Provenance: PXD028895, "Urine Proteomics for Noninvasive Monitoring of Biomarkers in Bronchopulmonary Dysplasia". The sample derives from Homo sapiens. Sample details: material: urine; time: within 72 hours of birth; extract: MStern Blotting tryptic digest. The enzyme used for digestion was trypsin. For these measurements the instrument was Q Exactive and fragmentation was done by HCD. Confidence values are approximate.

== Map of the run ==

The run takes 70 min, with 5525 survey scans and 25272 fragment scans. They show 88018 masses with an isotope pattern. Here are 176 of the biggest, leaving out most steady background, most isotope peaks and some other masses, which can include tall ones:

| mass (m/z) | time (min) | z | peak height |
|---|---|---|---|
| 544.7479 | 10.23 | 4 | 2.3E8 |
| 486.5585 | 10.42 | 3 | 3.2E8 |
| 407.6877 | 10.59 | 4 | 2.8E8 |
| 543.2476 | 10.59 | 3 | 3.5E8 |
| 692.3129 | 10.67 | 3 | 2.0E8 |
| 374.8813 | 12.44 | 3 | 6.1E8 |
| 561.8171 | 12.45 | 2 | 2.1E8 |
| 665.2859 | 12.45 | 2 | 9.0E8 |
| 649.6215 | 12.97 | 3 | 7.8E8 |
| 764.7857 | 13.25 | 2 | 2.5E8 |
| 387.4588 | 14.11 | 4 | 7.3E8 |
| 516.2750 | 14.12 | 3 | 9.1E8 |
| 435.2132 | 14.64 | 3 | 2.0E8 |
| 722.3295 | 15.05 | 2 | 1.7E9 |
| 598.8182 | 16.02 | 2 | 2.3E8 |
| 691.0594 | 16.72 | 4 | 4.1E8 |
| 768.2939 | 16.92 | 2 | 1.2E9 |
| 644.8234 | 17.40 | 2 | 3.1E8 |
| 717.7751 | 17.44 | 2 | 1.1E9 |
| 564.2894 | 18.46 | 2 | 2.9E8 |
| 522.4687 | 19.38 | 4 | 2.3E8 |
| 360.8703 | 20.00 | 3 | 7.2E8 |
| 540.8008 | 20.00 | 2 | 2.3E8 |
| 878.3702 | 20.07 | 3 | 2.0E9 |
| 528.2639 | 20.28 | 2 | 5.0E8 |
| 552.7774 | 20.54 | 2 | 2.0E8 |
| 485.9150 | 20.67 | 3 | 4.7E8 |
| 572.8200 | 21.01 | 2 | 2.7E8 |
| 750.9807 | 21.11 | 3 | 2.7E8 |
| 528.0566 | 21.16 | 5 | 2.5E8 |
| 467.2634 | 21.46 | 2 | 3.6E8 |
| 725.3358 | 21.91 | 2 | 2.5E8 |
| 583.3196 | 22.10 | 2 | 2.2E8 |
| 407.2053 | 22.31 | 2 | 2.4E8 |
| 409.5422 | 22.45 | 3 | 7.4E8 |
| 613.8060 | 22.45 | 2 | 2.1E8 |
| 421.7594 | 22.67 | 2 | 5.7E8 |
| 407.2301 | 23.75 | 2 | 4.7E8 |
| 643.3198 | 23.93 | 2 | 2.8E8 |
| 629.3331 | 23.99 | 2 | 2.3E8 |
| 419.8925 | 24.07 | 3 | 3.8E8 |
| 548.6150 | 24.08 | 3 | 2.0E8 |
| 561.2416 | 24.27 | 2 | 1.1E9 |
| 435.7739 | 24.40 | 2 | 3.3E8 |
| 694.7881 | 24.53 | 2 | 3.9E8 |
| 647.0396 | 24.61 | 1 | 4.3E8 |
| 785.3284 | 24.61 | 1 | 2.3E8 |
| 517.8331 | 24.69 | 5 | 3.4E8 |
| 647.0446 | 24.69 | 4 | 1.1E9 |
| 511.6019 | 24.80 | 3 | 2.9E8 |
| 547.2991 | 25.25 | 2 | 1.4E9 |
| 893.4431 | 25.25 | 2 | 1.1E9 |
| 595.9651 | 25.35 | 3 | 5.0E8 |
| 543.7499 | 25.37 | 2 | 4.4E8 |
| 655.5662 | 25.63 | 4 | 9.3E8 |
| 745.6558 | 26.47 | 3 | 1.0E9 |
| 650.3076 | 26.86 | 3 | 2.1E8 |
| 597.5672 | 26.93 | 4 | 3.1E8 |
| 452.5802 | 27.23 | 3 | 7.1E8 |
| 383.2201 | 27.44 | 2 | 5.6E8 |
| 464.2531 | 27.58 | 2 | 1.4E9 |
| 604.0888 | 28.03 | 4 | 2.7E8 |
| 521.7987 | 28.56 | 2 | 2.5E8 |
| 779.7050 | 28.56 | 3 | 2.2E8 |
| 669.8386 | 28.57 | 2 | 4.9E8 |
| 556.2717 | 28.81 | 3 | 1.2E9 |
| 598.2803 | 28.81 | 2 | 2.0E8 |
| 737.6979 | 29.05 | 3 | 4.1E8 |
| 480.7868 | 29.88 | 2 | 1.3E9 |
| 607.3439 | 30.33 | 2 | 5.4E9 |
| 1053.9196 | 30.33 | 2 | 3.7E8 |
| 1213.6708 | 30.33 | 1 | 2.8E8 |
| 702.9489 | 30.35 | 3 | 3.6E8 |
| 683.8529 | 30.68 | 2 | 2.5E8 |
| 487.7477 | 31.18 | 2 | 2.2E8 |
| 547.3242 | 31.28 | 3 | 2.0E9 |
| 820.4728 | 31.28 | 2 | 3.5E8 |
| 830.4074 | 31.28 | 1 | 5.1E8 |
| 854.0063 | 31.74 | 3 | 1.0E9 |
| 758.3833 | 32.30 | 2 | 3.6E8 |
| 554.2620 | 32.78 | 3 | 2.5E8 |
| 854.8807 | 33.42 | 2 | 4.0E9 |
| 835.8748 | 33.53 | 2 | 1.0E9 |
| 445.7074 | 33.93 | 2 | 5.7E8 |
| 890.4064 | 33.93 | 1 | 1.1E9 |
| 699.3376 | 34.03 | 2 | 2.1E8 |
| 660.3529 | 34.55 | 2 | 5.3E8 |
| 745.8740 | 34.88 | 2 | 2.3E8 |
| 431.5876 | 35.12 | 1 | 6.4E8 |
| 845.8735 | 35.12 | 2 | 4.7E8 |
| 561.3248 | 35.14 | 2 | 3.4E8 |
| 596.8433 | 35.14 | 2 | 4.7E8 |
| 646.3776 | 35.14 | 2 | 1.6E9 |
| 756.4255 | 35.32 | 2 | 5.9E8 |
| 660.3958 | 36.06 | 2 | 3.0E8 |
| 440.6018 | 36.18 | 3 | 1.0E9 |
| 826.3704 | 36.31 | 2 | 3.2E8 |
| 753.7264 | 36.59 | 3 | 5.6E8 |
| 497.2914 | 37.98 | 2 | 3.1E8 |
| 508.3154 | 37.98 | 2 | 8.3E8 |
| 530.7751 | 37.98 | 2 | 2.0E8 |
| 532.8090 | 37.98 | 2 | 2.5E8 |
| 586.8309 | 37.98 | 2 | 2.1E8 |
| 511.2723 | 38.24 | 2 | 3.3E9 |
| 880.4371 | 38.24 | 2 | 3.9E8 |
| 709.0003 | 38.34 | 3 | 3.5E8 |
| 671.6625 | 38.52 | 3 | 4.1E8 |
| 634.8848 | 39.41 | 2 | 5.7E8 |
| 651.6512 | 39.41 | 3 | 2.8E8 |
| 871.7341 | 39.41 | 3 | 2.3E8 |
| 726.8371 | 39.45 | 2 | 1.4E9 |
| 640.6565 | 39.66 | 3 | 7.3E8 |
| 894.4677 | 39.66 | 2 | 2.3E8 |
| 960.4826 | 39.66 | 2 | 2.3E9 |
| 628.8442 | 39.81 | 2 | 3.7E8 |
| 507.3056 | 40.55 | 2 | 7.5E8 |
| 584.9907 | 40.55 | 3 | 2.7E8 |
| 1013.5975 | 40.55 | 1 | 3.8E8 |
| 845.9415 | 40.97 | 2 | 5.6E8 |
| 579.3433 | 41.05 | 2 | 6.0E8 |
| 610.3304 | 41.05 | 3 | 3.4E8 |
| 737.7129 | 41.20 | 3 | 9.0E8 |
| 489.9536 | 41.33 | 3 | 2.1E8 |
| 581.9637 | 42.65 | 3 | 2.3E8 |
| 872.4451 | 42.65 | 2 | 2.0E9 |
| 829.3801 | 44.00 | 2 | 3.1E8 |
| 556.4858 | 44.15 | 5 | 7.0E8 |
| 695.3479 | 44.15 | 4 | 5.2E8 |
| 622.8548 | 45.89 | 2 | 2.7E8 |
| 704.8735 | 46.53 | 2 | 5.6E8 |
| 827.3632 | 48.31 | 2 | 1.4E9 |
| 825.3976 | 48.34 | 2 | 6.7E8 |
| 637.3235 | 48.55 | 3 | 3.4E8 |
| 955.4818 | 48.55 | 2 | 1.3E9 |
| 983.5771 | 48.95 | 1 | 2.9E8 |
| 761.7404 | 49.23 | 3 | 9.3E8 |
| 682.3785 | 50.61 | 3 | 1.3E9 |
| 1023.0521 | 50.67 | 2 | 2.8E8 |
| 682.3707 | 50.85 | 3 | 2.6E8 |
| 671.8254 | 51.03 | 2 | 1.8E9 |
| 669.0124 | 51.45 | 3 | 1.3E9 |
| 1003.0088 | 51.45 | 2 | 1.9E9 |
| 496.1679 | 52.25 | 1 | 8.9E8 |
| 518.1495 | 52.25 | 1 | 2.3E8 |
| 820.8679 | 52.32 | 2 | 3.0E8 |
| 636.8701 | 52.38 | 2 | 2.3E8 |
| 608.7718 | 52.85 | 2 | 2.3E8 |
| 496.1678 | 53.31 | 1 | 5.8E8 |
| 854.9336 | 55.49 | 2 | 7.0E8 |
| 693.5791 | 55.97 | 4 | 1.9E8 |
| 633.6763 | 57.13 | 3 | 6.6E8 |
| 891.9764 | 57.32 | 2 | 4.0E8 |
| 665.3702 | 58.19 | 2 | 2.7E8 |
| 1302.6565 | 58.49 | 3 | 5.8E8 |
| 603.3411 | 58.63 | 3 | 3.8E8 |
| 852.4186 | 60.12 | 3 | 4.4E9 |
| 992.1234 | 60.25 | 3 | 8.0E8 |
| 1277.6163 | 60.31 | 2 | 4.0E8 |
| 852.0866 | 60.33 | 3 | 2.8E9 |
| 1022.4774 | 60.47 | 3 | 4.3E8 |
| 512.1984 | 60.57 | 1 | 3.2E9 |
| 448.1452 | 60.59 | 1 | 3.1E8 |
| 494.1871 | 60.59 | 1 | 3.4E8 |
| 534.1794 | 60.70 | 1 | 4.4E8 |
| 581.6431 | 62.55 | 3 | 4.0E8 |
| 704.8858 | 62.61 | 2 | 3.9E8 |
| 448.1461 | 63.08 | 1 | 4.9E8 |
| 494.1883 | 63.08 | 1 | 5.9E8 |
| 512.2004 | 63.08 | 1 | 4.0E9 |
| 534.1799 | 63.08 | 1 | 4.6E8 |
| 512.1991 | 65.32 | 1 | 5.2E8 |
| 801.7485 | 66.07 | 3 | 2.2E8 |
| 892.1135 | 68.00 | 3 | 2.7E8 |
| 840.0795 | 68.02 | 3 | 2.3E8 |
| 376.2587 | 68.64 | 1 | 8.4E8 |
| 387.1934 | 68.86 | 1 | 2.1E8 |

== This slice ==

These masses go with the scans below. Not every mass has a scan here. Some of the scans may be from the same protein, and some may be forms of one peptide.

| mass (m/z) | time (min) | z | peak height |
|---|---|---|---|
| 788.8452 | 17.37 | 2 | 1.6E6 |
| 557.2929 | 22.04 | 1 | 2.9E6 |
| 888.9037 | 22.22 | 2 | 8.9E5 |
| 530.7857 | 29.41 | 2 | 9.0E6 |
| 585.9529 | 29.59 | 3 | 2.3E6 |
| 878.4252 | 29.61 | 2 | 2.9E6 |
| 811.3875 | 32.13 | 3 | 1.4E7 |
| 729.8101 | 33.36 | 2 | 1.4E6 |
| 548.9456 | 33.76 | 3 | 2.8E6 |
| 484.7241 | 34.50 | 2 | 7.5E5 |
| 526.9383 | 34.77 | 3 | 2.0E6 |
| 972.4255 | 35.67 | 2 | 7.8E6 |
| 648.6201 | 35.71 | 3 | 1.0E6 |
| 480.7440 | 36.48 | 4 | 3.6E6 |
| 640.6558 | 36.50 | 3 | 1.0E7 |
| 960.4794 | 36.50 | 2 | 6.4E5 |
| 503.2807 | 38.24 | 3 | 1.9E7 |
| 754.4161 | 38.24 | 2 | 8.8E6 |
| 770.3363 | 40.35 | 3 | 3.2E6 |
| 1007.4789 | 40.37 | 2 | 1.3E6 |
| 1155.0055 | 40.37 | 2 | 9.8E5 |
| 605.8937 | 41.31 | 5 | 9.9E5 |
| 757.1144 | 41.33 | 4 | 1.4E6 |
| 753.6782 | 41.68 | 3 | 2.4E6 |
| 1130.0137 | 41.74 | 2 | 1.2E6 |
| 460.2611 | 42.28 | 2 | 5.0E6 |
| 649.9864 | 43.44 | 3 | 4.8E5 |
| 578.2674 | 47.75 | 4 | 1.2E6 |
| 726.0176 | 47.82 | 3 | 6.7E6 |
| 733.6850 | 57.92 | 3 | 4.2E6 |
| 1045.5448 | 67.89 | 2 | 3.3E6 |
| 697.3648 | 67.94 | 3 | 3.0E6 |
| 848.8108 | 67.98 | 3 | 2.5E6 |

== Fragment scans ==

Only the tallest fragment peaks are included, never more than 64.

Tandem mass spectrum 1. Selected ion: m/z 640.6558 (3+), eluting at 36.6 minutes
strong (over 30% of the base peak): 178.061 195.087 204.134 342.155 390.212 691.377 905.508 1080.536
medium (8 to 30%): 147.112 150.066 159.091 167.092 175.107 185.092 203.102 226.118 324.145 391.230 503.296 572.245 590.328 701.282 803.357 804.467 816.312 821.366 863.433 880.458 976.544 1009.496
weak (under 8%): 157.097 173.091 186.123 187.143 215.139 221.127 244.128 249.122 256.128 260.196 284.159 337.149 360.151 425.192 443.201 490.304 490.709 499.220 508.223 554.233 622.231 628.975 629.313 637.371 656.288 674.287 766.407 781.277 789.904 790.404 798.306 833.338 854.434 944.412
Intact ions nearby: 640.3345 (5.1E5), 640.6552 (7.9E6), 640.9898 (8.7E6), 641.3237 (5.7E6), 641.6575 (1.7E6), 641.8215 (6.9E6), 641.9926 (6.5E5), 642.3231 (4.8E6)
Sequence: GHFTEEDKATITSLWGK (very high, 99%)
Explained peaks:
  195.087 b2
  390.212 y3
  691.377 y6
  204.134 y2
  342.155 b3
  905.508 y8
  167.092 a2
  159.091 Imm-W
  976.544 y9
  816.312 b7
  863.433 y15²⁺
  804.467 y7
  590.328 y5
  147.112 y1
  701.282 b6
  503.296 y4
  324.145 b3-H2O
  572.245 b5
  187.143 int TI-CO
  790.404 y14²⁺ 13C
  443.201 b4
  789.904 y14²⁺
  186.123 y2-H2O
  944.412 b8
  554.233 b5-H2O
  798.306 b7-H2O
  244.128 int DK
  215.139 int TI
  173.091 int AT
  249.122 int FT
  499.220 b9-H2O²⁺
  854.434 y15-H2O²⁺
  508.223 b9²⁺
  221.127 int FT-CO
  425.192 b4-H2O

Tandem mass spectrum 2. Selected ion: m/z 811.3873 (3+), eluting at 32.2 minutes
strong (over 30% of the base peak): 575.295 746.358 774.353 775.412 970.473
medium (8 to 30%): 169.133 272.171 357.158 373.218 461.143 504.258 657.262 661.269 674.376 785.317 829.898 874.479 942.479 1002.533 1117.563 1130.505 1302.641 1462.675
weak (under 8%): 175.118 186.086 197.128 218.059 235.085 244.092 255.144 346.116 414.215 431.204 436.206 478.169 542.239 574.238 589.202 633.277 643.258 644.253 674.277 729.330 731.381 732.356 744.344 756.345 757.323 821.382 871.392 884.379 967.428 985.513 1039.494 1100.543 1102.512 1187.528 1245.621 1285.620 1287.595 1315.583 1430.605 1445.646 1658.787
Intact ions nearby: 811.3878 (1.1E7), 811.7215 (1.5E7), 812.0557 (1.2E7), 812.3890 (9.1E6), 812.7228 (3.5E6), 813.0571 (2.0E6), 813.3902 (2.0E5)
Sequence: RQEC(+57.02)SIPVC(+57.02)GQDQVTVAMTPR (very high, 99%)
Explained peaks:
  774.353 b6
  775.412 y7
  746.358 a6
  575.295 y5
  970.473 b8
  874.479 y8
  661.269 b5
  1117.563 y10
  942.479 a8
  373.218 y3
  1002.533 y9
  1302.641 y12
  272.171 y2
  657.262 int PVC(+57.02)GQD
  504.258 y4
  1462.675 y13
  357.158 int PVC(+57.02)
  1130.505 b9
  829.898 y15²⁺
  461.143 int C(+57.02)GQD
  169.133 int PV-CO
  346.116 int C(+57.02)GQ
  643.258 b5-H2O
  255.144 y2-NH3
  1187.528 b10
  542.239 int PVC(+57.02)GQ
  1430.605 b12
  985.513 y9-NH3
  197.128 int PV
  633.277 a5
  1315.583 b11
  244.092 int QD
  1658.787 y15
  1102.512 a9
  756.345 b6-H2O
  1245.621 y11
  574.238 b4
  175.118 y1
  1287.595 a11
  1285.620 y12-NH3
  218.059 int C(+57.02)G
  757.323 b6-NH3
  1445.646 y13-NH3
  186.086 int GQ
  821.382 y15-NH3²⁺
  436.206 b7²⁺
  1100.543 y10-NH3

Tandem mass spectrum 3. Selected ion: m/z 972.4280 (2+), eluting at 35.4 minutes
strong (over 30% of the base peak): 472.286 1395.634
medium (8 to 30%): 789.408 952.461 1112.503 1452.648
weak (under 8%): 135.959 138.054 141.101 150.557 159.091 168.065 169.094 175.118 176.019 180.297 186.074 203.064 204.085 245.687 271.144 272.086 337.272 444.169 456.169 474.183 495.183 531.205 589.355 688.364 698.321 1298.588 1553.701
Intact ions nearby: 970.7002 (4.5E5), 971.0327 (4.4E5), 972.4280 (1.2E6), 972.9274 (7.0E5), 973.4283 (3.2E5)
Sequence: DSSTTGPWC(+57.02)YTTDPTVR (very high, 99%)
Explained peaks:
  472.286 y4
  1395.634 y11
  1452.648 y12
  1112.503 y9
  952.461 y8
  789.408 y7
  688.364 y6
  1553.701 y13
  175.118 y1
  698.321 y11²⁺
  1298.588 y10
  272.086 b3-H2O
  474.183 b5-H2O
  444.169 int PWC(+57.02)
  203.064 b2
  531.205 b6-H2O
  159.091 Imm-W

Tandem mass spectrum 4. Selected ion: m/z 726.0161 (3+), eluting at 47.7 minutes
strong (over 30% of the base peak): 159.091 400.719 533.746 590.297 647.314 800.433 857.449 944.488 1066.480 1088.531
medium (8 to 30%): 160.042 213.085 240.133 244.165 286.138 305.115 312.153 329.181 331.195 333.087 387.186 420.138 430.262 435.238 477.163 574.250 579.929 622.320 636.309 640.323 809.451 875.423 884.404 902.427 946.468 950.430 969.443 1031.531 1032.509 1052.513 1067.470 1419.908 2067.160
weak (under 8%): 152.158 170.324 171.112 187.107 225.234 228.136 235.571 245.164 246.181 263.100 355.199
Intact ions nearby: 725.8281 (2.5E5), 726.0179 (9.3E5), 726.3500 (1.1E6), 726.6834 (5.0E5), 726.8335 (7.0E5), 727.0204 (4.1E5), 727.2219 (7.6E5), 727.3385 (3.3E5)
Sequence: EKAPDVFDWGSSGPLC(+57.02)VSPK (very high, 99%)
Explained peaks:
  159.091 Imm-W
  1088.531 y11
  944.488 y9
  857.449 y8
  800.433 y7
  400.719 y7²⁺
  590.297 y5
  622.320 b6-H2O
  902.427 b8
  331.195 y3
  574.250 int PDVFD
  1031.531 y10
  244.165 y2
  240.133 b2-H2O
  312.153 b3-NH3
  213.085 int PD
  884.404 b8-H2O
  329.181 b3
  640.323 b6
  430.262 y4
  355.199 int SGPL
  263.100 int FD
  187.107 int VS

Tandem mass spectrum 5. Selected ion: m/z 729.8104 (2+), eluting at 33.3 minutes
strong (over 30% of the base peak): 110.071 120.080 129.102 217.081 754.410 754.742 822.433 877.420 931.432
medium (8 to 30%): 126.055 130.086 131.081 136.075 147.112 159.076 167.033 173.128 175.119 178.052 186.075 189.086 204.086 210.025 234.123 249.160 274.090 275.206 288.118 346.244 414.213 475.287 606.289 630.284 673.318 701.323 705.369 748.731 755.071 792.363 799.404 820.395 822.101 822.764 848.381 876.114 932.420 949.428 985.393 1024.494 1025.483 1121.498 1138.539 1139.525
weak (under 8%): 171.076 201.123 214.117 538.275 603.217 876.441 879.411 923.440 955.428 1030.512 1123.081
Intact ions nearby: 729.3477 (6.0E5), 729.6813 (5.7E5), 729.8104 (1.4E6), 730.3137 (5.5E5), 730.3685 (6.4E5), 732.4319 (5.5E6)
Sequence: TDADTYWC(+57.02)GIEK (high, 90%)
Explained peaks:
  129.102 y1-H2O
  217.081 b2
  136.075 Imm-Y
  147.112 y1
  792.363 y6
  606.289 y5
  130.086 y1-NH3
  189.086 a2
  288.118 b3
  955.428 y7
Apparently also in the isolation window: LYHSEAFTVNFGDTEEAKK (3+, m/z 729.35): y2 275.206, y3 346.244, b3 414.213, y4 475.287, b5 630.284, b6 701.323, y6 705.369, y7 820.395, y8 877.420, y9 1024.494, y10 1138.539

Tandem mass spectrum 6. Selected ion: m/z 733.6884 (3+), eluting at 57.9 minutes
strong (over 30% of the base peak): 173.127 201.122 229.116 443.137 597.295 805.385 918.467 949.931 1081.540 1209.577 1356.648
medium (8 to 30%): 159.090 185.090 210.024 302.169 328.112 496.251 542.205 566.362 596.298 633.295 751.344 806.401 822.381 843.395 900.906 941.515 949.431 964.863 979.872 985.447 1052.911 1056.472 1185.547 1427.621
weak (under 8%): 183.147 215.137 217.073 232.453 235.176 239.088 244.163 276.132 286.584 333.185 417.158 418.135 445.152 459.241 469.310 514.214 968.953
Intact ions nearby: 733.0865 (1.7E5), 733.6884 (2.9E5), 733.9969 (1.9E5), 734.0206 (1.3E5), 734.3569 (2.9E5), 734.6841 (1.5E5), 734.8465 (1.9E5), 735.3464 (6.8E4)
Sequence: SLTPDDDVFQYLAHTYASR (high, 90%)
Explained peaks:
  173.127 a2
  201.122 b2
  805.385 y7
  443.137 int PDDD
  1081.540 y9
  918.467 y8
  1209.577 y10
  1356.648 y11
  949.931 y16²⁺ 13C
  597.295 y5
  900.906 y15²⁺
  843.395 y14²⁺
  949.431 y16²⁺
  328.112 int PDD
  302.169 b3
  596.298 y10-H2O²⁺
  542.205 int PDDDV
  496.251 y4
  215.137 int LT
  333.185 y3
  276.132 int FQ
  445.152 int DDDV

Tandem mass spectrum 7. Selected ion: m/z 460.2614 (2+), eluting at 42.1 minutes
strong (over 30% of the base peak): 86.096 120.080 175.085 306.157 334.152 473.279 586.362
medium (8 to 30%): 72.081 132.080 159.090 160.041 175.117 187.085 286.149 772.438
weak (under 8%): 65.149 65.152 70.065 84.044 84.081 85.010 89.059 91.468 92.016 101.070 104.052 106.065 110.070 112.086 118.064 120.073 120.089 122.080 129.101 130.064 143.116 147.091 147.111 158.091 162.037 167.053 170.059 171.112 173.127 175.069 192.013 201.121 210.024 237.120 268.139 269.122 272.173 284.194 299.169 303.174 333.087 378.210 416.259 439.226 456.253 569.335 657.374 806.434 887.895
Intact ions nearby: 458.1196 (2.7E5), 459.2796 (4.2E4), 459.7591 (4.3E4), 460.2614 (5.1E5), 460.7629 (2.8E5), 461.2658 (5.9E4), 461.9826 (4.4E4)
Sequence: FWIGLQR (very high, 99%)
Explained peaks:
  586.362 y5
  120.080 Imm-F
  473.279 y4
  306.157 a2
  86.096 Imm-L/I
  334.152 b2
  175.117 y1
  159.090 Imm-W
  772.438 y6
  286.149 y2-NH3
  569.335 y5-NH3
  456.253 y4-NH3
  171.112 int IG
  101.070 Imm-Q
  84.044 Imm-Q-NH3
  158.091 y1-NH3
  143.116 int IG-CO
  416.259 y3
  299.169 int GLQ
  378.210 y6-NH3²⁺
  112.086 Imm-R-NH3
  303.174 y2
  284.194 int IGL

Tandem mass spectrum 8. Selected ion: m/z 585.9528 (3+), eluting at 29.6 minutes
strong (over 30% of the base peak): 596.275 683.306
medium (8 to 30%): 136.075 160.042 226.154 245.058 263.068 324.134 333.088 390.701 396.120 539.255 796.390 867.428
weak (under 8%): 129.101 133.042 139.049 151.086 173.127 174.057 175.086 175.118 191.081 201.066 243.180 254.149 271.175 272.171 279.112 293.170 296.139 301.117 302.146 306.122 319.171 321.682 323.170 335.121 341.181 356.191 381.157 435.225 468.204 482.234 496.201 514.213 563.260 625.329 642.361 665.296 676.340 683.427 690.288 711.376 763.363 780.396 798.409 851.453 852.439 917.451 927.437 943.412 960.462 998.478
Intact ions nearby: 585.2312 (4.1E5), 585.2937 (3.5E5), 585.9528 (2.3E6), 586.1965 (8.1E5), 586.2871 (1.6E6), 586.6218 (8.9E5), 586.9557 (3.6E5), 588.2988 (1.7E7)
Sequence: R(+0.98)ISIGGGSC(+57.02)AISGGYGSR (high, 90%)
Explained peaks:
  683.306 y7
  596.275 y6
  796.390 y8
  867.428 y9
  539.255 y5
  136.075 Imm-Y
  133.042 Imm-C(cam)
  175.118 y1
  319.171 y3
  356.191 b8-H2O²⁺
  711.376 b8-H2O
  482.234 y4
  271.175 b2
  321.682 b7²⁺
  243.180 a2
  254.149 b2-NH3
  302.146 y3-NH3
  341.181 b3-NH3
  151.086 y3-H2O²⁺
  625.329 b7-NH3
  665.296 y7-H2O
  293.170 b6²⁺

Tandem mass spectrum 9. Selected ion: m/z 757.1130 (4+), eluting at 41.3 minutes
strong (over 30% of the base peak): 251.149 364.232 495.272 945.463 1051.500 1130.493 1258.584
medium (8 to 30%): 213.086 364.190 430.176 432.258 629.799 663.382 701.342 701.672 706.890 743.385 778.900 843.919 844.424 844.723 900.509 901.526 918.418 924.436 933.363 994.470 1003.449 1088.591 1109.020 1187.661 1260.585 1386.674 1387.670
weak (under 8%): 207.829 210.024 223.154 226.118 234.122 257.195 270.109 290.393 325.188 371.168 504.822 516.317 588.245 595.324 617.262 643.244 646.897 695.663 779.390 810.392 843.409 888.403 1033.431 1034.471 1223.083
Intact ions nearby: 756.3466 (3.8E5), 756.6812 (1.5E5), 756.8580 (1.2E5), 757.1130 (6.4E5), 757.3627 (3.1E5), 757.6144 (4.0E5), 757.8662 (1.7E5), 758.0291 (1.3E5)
Sequence: IHIMPSMNPDGFEAVKKPDC(+57.02)YYSIGR (very high, 99%)
Explained peaks:
  1130.493 y9
  364.232 b3
  251.149 b2
  1051.500 y18²⁺
  1258.584 y10
  495.272 b4
  945.463 y16²⁺
  918.418 y7
  778.900 y13²⁺
  213.086 int PD
  1387.670 y11 13C
  924.436 b8
  701.342 y18³⁺
  994.470 y17-NH3²⁺
  743.385 y12²⁺
  430.176 int PSMN
  1386.674 y11
  432.258 y4
  629.799 y10²⁺
  810.392 b7
  1033.431 y8
  595.324 y5
  843.409 y14²⁺
  270.109 int PDG
  223.154 a2
  257.195 int KK

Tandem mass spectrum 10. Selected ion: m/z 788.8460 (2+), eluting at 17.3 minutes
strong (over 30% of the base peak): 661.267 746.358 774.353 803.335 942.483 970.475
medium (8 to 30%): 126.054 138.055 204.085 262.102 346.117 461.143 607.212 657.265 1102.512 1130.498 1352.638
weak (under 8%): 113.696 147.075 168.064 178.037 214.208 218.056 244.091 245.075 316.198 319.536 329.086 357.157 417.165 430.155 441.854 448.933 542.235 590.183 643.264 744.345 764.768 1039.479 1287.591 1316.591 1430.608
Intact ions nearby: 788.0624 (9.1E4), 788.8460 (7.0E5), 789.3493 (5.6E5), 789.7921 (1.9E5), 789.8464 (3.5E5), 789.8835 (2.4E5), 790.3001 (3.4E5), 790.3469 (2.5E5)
Compared with scan 2, this peptide measures about 855.46 Da lighter. The peaks in common include that scan's b5, b6, b8, b9 and b12. Moved by the same mass: that scan's y9 to 147.075 (y1 here), y10 to 262.102 (y2 here), y13 to 607.212 (y5 here), y15 to 803.335 (y7 here).
Sequence: RQEC(+57.02)SIPVC(+57.02)GQDQ (very high, 99%)
Explained peaks:
  774.353 b6
  746.358 a6
  803.335 y7
  970.475 b8
  942.483 a8
  661.267 b5
  262.102 y2
  607.212 y5
  346.117 int C(+57.02)GQ
  657.265 int PVC(+57.02)GQD
  461.143 int C(+57.02)GQD
  1130.498 b9
  1102.512 a9
  357.157 int PVC(+57.02)
  147.075 y1
  1430.608 b12
  643.264 b5-H2O
  590.183 y5-NH3
  542.235 int PVC(+57.02)GQ
  430.155 y4-NH3
  218.056 int C(+57.02)G
  244.091 y2-H2O
  245.075 y2-NH3

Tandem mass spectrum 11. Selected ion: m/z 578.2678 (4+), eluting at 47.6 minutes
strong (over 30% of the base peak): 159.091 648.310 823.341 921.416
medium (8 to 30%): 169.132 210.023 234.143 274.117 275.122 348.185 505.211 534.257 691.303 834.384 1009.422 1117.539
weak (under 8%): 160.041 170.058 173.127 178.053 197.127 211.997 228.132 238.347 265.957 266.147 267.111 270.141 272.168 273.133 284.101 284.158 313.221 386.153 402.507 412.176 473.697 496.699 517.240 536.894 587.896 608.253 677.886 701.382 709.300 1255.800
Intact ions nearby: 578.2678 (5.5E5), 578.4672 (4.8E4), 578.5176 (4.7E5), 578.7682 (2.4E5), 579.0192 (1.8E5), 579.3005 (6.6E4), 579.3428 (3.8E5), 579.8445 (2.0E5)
Sequence: HHEGFTNWPSPVSWNWNSK (very high, 99%)
Explained peaks:
  159.091 Imm-W
  823.341 b7
  921.416 y7
  648.310 y5
  1009.422 b8
  1117.539 y9
  169.132 int PV-CO
  534.257 y4
  834.384 y6
  275.122 b2
  348.185 y3
  505.211 b8²⁺
  234.143 y2
  274.117 int SW
  608.253 b5
  709.300 b6
  517.240 y4-NH3
  197.127 int PV
  386.153 b3-H2O
  266.147 int SPV-H2O
  496.699 b8-NH3²⁺
  412.176 b7²⁺
  284.158 int SPV

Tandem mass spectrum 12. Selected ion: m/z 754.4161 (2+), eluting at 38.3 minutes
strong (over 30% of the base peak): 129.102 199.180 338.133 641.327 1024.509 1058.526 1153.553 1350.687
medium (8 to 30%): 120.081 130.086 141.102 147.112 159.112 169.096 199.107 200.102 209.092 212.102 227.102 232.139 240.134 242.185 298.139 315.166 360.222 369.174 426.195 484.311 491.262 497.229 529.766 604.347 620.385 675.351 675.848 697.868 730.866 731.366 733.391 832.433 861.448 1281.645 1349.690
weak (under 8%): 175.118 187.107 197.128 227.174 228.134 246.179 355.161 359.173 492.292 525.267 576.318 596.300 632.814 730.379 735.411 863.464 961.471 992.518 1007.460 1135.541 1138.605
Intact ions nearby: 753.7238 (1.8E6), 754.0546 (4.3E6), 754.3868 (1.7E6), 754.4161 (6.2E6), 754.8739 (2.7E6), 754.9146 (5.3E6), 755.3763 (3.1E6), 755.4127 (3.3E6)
Sequence: LLKEYQELMNVK (very high, 99%)
Explained peaks:
  129.102 y1-H2O
  641.327 y10²⁺
  1153.553 y9
  199.180 a2
  1024.509 y8
  147.112 y1
  484.311 b4
  1281.645 y10
  360.222 y3
  491.262 y4
  861.448 y7
  130.086 y1-NH3
  604.347 y5
  733.391 y6
  697.868 y11²⁺
  246.179 y2
  1135.541 y9-H2O
  359.173 int LMN
  227.174 b2
  632.814 y10-NH3²⁺

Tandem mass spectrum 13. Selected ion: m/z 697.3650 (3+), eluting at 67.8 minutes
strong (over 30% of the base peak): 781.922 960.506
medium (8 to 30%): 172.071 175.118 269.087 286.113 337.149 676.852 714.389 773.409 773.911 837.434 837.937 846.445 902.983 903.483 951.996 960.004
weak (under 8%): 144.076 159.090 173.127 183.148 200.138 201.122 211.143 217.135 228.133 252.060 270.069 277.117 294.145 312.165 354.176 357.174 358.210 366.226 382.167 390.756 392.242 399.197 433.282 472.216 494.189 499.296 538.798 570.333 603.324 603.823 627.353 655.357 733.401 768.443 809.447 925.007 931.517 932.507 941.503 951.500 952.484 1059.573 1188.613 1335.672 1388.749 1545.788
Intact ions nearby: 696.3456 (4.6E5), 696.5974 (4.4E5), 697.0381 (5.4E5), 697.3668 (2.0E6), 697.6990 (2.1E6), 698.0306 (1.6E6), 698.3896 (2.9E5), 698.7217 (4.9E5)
Sequence: (+43.01)-QNLEPLFEQYINNLRR (high, 90%)
Explained peaks:
  781.922 y12²⁺
  960.506 y15²⁺ 13C
  846.445 y13²⁺
  960.004 y15²⁺
  286.113 b2
  903.483 y14²⁺ 13C
  172.071 b1
  269.087 b2-NH3
  837.937 y13-NH3²⁺
  837.434 y13-H2O²⁺
  902.983 y14²⁺
  175.118 y1
  773.911 y12-NH3²⁺ 13C
  676.852 y10²⁺
  951.996 y15-NH3²⁺ 13C
  773.409 y12-NH3²⁺
  183.148 int PL-CO
  211.143 int PL
  538.798 y8²⁺
  733.401 y11²⁺
  951.500 y15-NH3²⁺
  1059.573 y8-NH3
  1335.672 y10-NH3
  144.076 a1
  382.167 b3-NH3
  655.357 y5-NH3
  399.197 b3
  200.138 int NL-CO
  1188.613 y9-NH3
  768.443 y6-NH3
  228.133 int NL
  357.174 int NLE
  358.210 int PLF
  603.324 y9²⁺
  277.117 int FE

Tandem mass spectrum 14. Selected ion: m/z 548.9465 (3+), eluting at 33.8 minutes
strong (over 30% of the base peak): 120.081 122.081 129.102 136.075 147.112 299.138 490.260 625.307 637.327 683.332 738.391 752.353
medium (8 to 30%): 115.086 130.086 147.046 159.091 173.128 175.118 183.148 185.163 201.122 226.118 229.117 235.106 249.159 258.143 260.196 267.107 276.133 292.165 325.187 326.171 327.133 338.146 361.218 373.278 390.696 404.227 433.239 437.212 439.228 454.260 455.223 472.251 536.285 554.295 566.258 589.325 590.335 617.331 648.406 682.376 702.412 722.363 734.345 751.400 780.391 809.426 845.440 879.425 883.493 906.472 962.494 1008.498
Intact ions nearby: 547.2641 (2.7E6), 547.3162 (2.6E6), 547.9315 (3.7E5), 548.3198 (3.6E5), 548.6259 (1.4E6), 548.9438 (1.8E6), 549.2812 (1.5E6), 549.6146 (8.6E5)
Sequence: YYKVEPLDFGGTQK (very high, 99%)
Explained peaks:
  136.075 Imm-Y
  490.260 y5
  120.081 Imm-F
  752.353 y7
  129.102 y1-H2O
  637.327 y6
  299.138 a2
  147.112 y1
  683.332 b5
  130.086 y1-NH3
  390.696 b6²⁺
  326.171 int VEP
  258.143 y2-NH3
  433.239 y4
  201.122 int VE-CO
  437.212 b3-H2O
  554.295 b4
  454.260 int KVEP
  1008.498 b8
  536.285 b4-H2O
  780.391 b6
  292.165 int YK
  962.494 y9
  472.251 y5-H2O
  455.223 b3
  229.117 int VE
  327.133 b2
  734.345 y7-H2O

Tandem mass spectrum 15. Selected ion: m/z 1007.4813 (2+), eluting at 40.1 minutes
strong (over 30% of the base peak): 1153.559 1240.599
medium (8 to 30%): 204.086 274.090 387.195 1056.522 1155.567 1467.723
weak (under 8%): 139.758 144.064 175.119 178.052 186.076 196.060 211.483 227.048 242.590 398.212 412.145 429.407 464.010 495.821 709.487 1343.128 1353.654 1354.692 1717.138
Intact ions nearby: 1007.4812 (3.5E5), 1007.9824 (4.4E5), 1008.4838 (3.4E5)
Sequence: SEGSSVNLSPPLEQCVPDR (high, 90%)
Explained peaks:
  1153.559 y10
  1240.599 y11
  1467.723 y13
  387.195 y3
  1056.522 y9
  175.119 y1

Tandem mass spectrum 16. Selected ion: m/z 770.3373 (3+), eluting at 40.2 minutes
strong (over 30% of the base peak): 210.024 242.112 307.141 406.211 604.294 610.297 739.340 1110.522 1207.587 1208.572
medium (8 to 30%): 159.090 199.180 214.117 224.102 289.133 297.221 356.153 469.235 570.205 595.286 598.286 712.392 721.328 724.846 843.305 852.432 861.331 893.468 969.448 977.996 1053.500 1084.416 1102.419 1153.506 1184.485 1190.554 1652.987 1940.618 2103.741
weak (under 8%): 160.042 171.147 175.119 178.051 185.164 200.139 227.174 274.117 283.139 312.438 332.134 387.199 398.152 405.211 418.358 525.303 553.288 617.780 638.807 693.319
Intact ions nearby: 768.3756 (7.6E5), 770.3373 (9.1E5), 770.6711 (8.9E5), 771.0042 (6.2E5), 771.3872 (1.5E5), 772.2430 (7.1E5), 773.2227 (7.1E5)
Sequence: WSEGPC(+57.02)GSPGSPGSNIEGFVC(+57.02)K (very high, 99%)
Explained peaks:
  739.340 y6
  307.141 y2
  610.297 y5
  604.294 y11²⁺
  1207.587 y11
  406.211 y3
  1110.522 y10
  242.112 int GSP
  1084.416 b11-H2O
  724.846 y14²⁺
  159.090 Imm-W
  852.432 y7
  356.153 int PGSN
  595.286 y11-H2O²⁺
  843.305 b8-H2O
  224.102 int GSP-H2O
  1053.500 y9
  861.331 b8
  1102.419 b11
  469.235 int PGSNI
  598.286 int PGSNIE
  1190.554 y11-NH3
  721.328 y6-H2O
  289.133 y2-H2O
  553.288 y4
  638.807 y12-H2O²⁺
  274.117 b2

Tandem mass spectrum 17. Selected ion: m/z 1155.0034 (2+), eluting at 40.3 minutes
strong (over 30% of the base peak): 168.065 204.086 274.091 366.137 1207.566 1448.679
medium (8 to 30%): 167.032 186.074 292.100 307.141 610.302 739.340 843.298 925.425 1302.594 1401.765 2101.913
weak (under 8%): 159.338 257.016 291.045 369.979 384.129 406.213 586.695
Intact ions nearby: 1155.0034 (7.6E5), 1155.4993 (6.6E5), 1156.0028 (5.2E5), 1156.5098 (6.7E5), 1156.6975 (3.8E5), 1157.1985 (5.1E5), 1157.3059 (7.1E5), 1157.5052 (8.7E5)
Same neutral mass as scan 16, in a different charge state and at about the same time. Shared peaks include that scan's y2, y3, y5, y6 and y11.
Sequence: WSEGPC(+57.02)GSPGSPGSNIEGFVC(+57.02)K (high, 90%)
Explained peaks:
  1448.679 y14
  1207.566 y11
  610.302 y5
  307.141 y2
  925.425 y18²⁺
  739.340 y6
  843.298 b8-H2O
  406.213 y3

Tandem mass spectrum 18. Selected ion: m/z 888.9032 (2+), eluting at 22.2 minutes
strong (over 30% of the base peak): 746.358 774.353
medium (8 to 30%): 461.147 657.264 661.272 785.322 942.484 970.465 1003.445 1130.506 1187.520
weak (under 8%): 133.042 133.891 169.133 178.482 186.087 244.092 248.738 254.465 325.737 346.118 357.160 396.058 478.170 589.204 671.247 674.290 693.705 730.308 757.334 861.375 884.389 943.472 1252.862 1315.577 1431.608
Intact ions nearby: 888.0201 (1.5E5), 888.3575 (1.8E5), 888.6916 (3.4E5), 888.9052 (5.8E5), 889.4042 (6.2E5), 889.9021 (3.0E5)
Relative to scan 10, the neutral mass is about 200.11 Da heavier. Shared peaks include scan 10's b5, b6, b8 and b9. Moved by the same mass: that scan's y7 to 1003.445 (y9 here).
Sequence: RQEC(+57.02)SIPVC(+57.02)GQDQVT (high, 90%)
Explained peaks:
  774.353 b6
  746.358 a6
  970.465 b8
  1003.445 y9
  661.272 b5
  657.264 int PVC(+57.02)GQD
  1130.506 b9
  1187.520 b10
  346.118 int C(+57.02)GQ
  1315.577 b11
  357.160 int PVC(+57.02)
  244.092 int QD
  757.334 b6-NH3
  186.087 int GQ
  133.042 Imm-C(cam)

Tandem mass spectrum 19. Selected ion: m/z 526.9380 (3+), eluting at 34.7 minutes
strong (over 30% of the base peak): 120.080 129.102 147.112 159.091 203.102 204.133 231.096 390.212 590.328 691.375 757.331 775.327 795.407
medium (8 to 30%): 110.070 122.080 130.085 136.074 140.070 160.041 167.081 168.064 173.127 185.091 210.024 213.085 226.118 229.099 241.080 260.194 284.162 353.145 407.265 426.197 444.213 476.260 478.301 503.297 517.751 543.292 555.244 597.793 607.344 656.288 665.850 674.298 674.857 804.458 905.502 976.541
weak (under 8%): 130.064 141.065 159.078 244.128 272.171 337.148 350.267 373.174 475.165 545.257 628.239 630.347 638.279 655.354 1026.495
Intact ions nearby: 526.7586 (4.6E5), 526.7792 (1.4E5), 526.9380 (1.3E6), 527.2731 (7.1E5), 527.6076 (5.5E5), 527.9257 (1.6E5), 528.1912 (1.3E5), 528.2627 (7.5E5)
Relative to scan 1, this peptide measures about 341.15 Da lighter. Recurring here: that scan's y2, y3, y4, y5, y6, y7, y8 and y9. Moved by the same mass: scan 1's b5 to 231.096 (b2 here), b7 to 475.165 (b4 here).
Sequence: TEEDKATITSLWGK (very high, 99%)
Explained peaks:
  203.102 a2
  691.375 y6
  129.102 y1-H2O
  390.212 y3
  204.133 y2
  590.328 y5
  231.096 b2
  159.091 Imm-W
  147.112 y1
  757.331 b7-H2O
  503.297 y4
  804.458 y7
  130.085 y1-NH3
  905.502 y8
  976.541 y9
  656.288 b6-H2O
  213.085 b2-H2O
  665.850 y12-H2O²⁺
  674.857 y12²⁺
  674.298 b6
  244.128 int DK
  475.165 b4

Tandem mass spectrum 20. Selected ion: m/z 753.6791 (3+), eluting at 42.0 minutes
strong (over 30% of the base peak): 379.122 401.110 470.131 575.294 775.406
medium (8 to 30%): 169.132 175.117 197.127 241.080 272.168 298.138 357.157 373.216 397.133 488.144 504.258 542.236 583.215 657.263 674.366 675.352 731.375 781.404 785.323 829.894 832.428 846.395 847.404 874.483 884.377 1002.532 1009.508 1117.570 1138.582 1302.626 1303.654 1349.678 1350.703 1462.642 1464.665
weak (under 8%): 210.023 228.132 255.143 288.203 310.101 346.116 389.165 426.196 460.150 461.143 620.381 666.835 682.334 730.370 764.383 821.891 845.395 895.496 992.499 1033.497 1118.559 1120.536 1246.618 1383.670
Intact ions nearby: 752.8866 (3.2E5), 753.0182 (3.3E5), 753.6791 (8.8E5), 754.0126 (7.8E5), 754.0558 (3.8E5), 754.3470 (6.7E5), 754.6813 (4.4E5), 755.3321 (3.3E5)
Relative to scan 2, this peptide measures about 173.12 Da lighter. The peaks in common include that scan's y4, y5, y7, y8, y9, y10, y12 and y15²⁺. Shifted by that mass: that scan's b4 to 401.110 (b3 here), b5 to 488.144 (b4 here).
Sequence: (-17.03)-QEC(+57.02)SIPVC(+57.02)GQDQVTVAMTPR (very high, 99%)
Explained peaks:
  775.406 y7
  575.294 y5
  401.110 b3
  470.131 b4-H2O
  1462.642 y13
  829.894 y15²⁺
  169.132 int PV-CO
  1302.626 y12
  1117.570 y10
  241.080 b2
  874.483 y8
  674.366 y6
  373.216 y3
  1002.532 y9
  357.157 int PVC(+57.02)
  504.258 y4
  272.168 y2
  488.144 b4
  657.263 int PVC(+57.02)GQD
  542.236 int PVC(+57.02)GQ
  175.117 y1
  583.215 b5-H2O
  197.127 int PV
  346.116 int C(+57.02)GQ
  228.132 int QV
  461.143 int C(+57.02)GQD
  255.143 y2-NH3

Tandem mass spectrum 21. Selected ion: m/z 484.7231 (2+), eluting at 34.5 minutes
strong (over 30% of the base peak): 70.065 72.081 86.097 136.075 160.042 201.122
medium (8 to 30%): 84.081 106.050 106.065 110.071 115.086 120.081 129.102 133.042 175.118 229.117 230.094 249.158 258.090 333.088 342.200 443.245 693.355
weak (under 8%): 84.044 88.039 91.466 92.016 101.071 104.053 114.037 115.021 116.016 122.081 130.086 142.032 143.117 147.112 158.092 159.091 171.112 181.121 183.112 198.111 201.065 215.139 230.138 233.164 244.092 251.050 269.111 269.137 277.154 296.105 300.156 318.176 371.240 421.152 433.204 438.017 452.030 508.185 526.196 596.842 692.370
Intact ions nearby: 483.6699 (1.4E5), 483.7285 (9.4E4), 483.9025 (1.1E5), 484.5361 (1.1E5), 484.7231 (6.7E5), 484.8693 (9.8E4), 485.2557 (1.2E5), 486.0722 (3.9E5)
Sequence: DLLTPC(+57.02)YS (low, 45%)
Explained peaks:
  136.075 Imm-Y
  86.097 Imm-L/I
  201.122 a2
  70.065 Imm-P
  258.090 int PC(+57.02)
  229.117 b2
  106.050 y1
  133.042 Imm-C(cam)
  443.245 b4
  230.094 int PC(+57.02)-CO
  342.200 b3
  526.196 y4
  88.039 a1
  269.111 y2
  215.139 int LT
  421.152 int PC(+57.02)Y
  508.185 y4-H2O

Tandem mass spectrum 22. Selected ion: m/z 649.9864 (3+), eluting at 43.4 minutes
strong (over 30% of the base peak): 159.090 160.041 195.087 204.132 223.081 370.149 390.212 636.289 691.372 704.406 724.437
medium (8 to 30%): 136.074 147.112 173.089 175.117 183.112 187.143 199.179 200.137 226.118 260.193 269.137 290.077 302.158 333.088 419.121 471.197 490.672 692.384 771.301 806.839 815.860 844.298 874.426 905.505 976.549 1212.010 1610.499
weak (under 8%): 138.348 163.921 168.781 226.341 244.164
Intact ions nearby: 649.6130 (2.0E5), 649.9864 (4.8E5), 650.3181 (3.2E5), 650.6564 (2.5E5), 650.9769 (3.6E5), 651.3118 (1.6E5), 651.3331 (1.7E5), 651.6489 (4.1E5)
Against scan 1, this peptide measures about 27.99 Da heavier. The peaks in common include that scan's y1, y2, y3, y6, y8 and y9. Shifted by that mass: that scan's b2 to 223.081, b3 to 370.149, b4 to 471.197, b7 to 844.298.
Sequence: (+27.99)-GHFTEEDKATITSLWGK (high, 90%)
Explained peaks:
  223.081 b2
  204.132 y2
  390.212 y3
  159.090 Imm-W
  691.372 y6
  195.087 a2
  370.149 b3
  905.505 y8
  844.298 b7
  471.197 b4
  147.112 y1
  976.549 y9
  200.137 int KA
  173.089 int AT

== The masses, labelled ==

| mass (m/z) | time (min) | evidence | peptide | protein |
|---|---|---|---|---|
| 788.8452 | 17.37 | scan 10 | RQEC(+57.02)SIPVC(+57.02)GQDQ | F2 |
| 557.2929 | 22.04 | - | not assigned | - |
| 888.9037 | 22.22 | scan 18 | RQEC(+57.02)SIPVC(+57.02)GQDQVT | F2 |
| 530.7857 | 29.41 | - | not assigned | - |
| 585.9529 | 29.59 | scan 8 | R(+0.98)ISIGGGSC(+57.02)AISGGYGSR | KRT6A (or a close relative), a contaminant |
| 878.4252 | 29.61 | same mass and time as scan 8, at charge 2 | R(+0.98)ISIGGGSC(+57.02)AISGGYGSR | KRT6A (or a close relative), a contaminant |
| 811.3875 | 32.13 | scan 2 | RQEC(+57.02)SIPVC(+57.02)GQDQVTVAMTPR | F2 |
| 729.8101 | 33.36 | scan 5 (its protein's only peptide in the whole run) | TDADTYWC(+57.02)GIEK | CD300LF (rests on one peptide) |
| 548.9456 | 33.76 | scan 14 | YYKVEPLDFGGTQK | HEXB |
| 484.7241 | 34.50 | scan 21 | DLLTPC(+57.02)YS (only a guess) | HEXB, if the peptide is right |
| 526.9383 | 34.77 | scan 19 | TEEDKATITSLWGK | HBG2 (or a close relative) |
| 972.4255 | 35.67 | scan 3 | DSSTTGPWC(+57.02)YTTDPTVR | F2 |
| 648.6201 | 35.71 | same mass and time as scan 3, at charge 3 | DSSTTGPWC(+57.02)YTTDPTVR | F2 |
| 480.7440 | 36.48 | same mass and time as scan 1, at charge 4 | GHFTEEDKATITSLWGK | HBG2 (or a close relative) |
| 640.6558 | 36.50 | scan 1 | GHFTEEDKATITSLWGK | HBG2 (or a close relative) |
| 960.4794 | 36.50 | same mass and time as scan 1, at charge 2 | GHFTEEDKATITSLWGK | HBG2 (or a close relative) |
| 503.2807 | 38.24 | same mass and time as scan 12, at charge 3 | LLKEYQELMNVK | KRT6A (or a close relative), a contaminant |
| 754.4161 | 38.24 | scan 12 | LLKEYQELMNVK | KRT6A (or a close relative), a contaminant |
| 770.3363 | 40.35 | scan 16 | WSEGPC(+57.02)GSPGSPGSNIEGFVC(+57.02)K | CD93 |
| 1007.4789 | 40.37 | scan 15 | SEGSSVNLSPPLEQCVPDR | F2 |
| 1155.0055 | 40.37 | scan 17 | WSEGPC(+57.02)GSPGSPGSNIEGFVC(+57.02)K | CD93 |
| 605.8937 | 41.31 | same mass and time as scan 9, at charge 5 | IHIMPSMNPDGFEAVKKPDC(+57.02)YYSIGR | CPM |
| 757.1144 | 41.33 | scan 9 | IHIMPSMNPDGFEAVKKPDC(+57.02)YYSIGR | CPM |
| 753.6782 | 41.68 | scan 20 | (-17.03)-QEC(+57.02)SIPVC(+57.02)GQDQVTVAMTPR | F2 |
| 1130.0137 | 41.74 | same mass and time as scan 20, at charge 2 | (-17.03)-QEC(+57.02)SIPVC(+57.02)GQDQVTVAMTPR | F2 |
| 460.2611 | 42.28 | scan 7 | FWIGLQR | CD93 |
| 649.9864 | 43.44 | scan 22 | (+27.99)-GHFTEEDKATITSLWGK | HBG2 (or a close relative) |
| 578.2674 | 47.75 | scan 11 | HHEGFTNWPSPVSWNWNSK | FUCA1 |
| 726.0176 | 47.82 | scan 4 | EKAPDVFDWGSSGPLC(+57.02)VSPK | CD93 |
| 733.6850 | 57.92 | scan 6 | SLTPDDDVFQYLAHTYASR | CPM |
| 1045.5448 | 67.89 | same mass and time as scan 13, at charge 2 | (+43.01)-QNLEPLFEQYINNLRR | KRT6A (or a close relative), a contaminant |
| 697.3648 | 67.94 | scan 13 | (+43.01)-QNLEPLFEQYINNLRR | KRT6A (or a close relative), a contaminant |
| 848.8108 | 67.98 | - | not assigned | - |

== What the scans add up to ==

- Scans 1, 19 and 22: 2 peptides of Hemoglobin subunit gamma-2 (HBG2, P69892). These scans cover residues 2-18 of its 147 residues. Each could also come from a close relative.
- Scans 2, 3, 10, 15, 18 and 20: 6 peptides of Prothrombin (F2, P00734). These scans cover residues 161-217 of its 622 residues.
- Scans 4, 7, 16 and 17: 3 peptides of Complement component C1q receptor (CD93, Q9NPY3). These scans cover residues 93-99, 160-181 and 242-261 of its 652 residues.
- Scans 6 and 9: 2 peptides of Carboxypeptidase M (CPM, P14384). These scans cover residues 119-144 and 214-232 of its 443 residues.
- Scans 8, 12 and 13: 3 peptides of Keratin, type II cytoskeletal 6A (KRT6A, P02538), a common contaminant. These scans cover residues 69-86, 208-223 and 444-455 of its 564 residues. Each could also come from a close relative.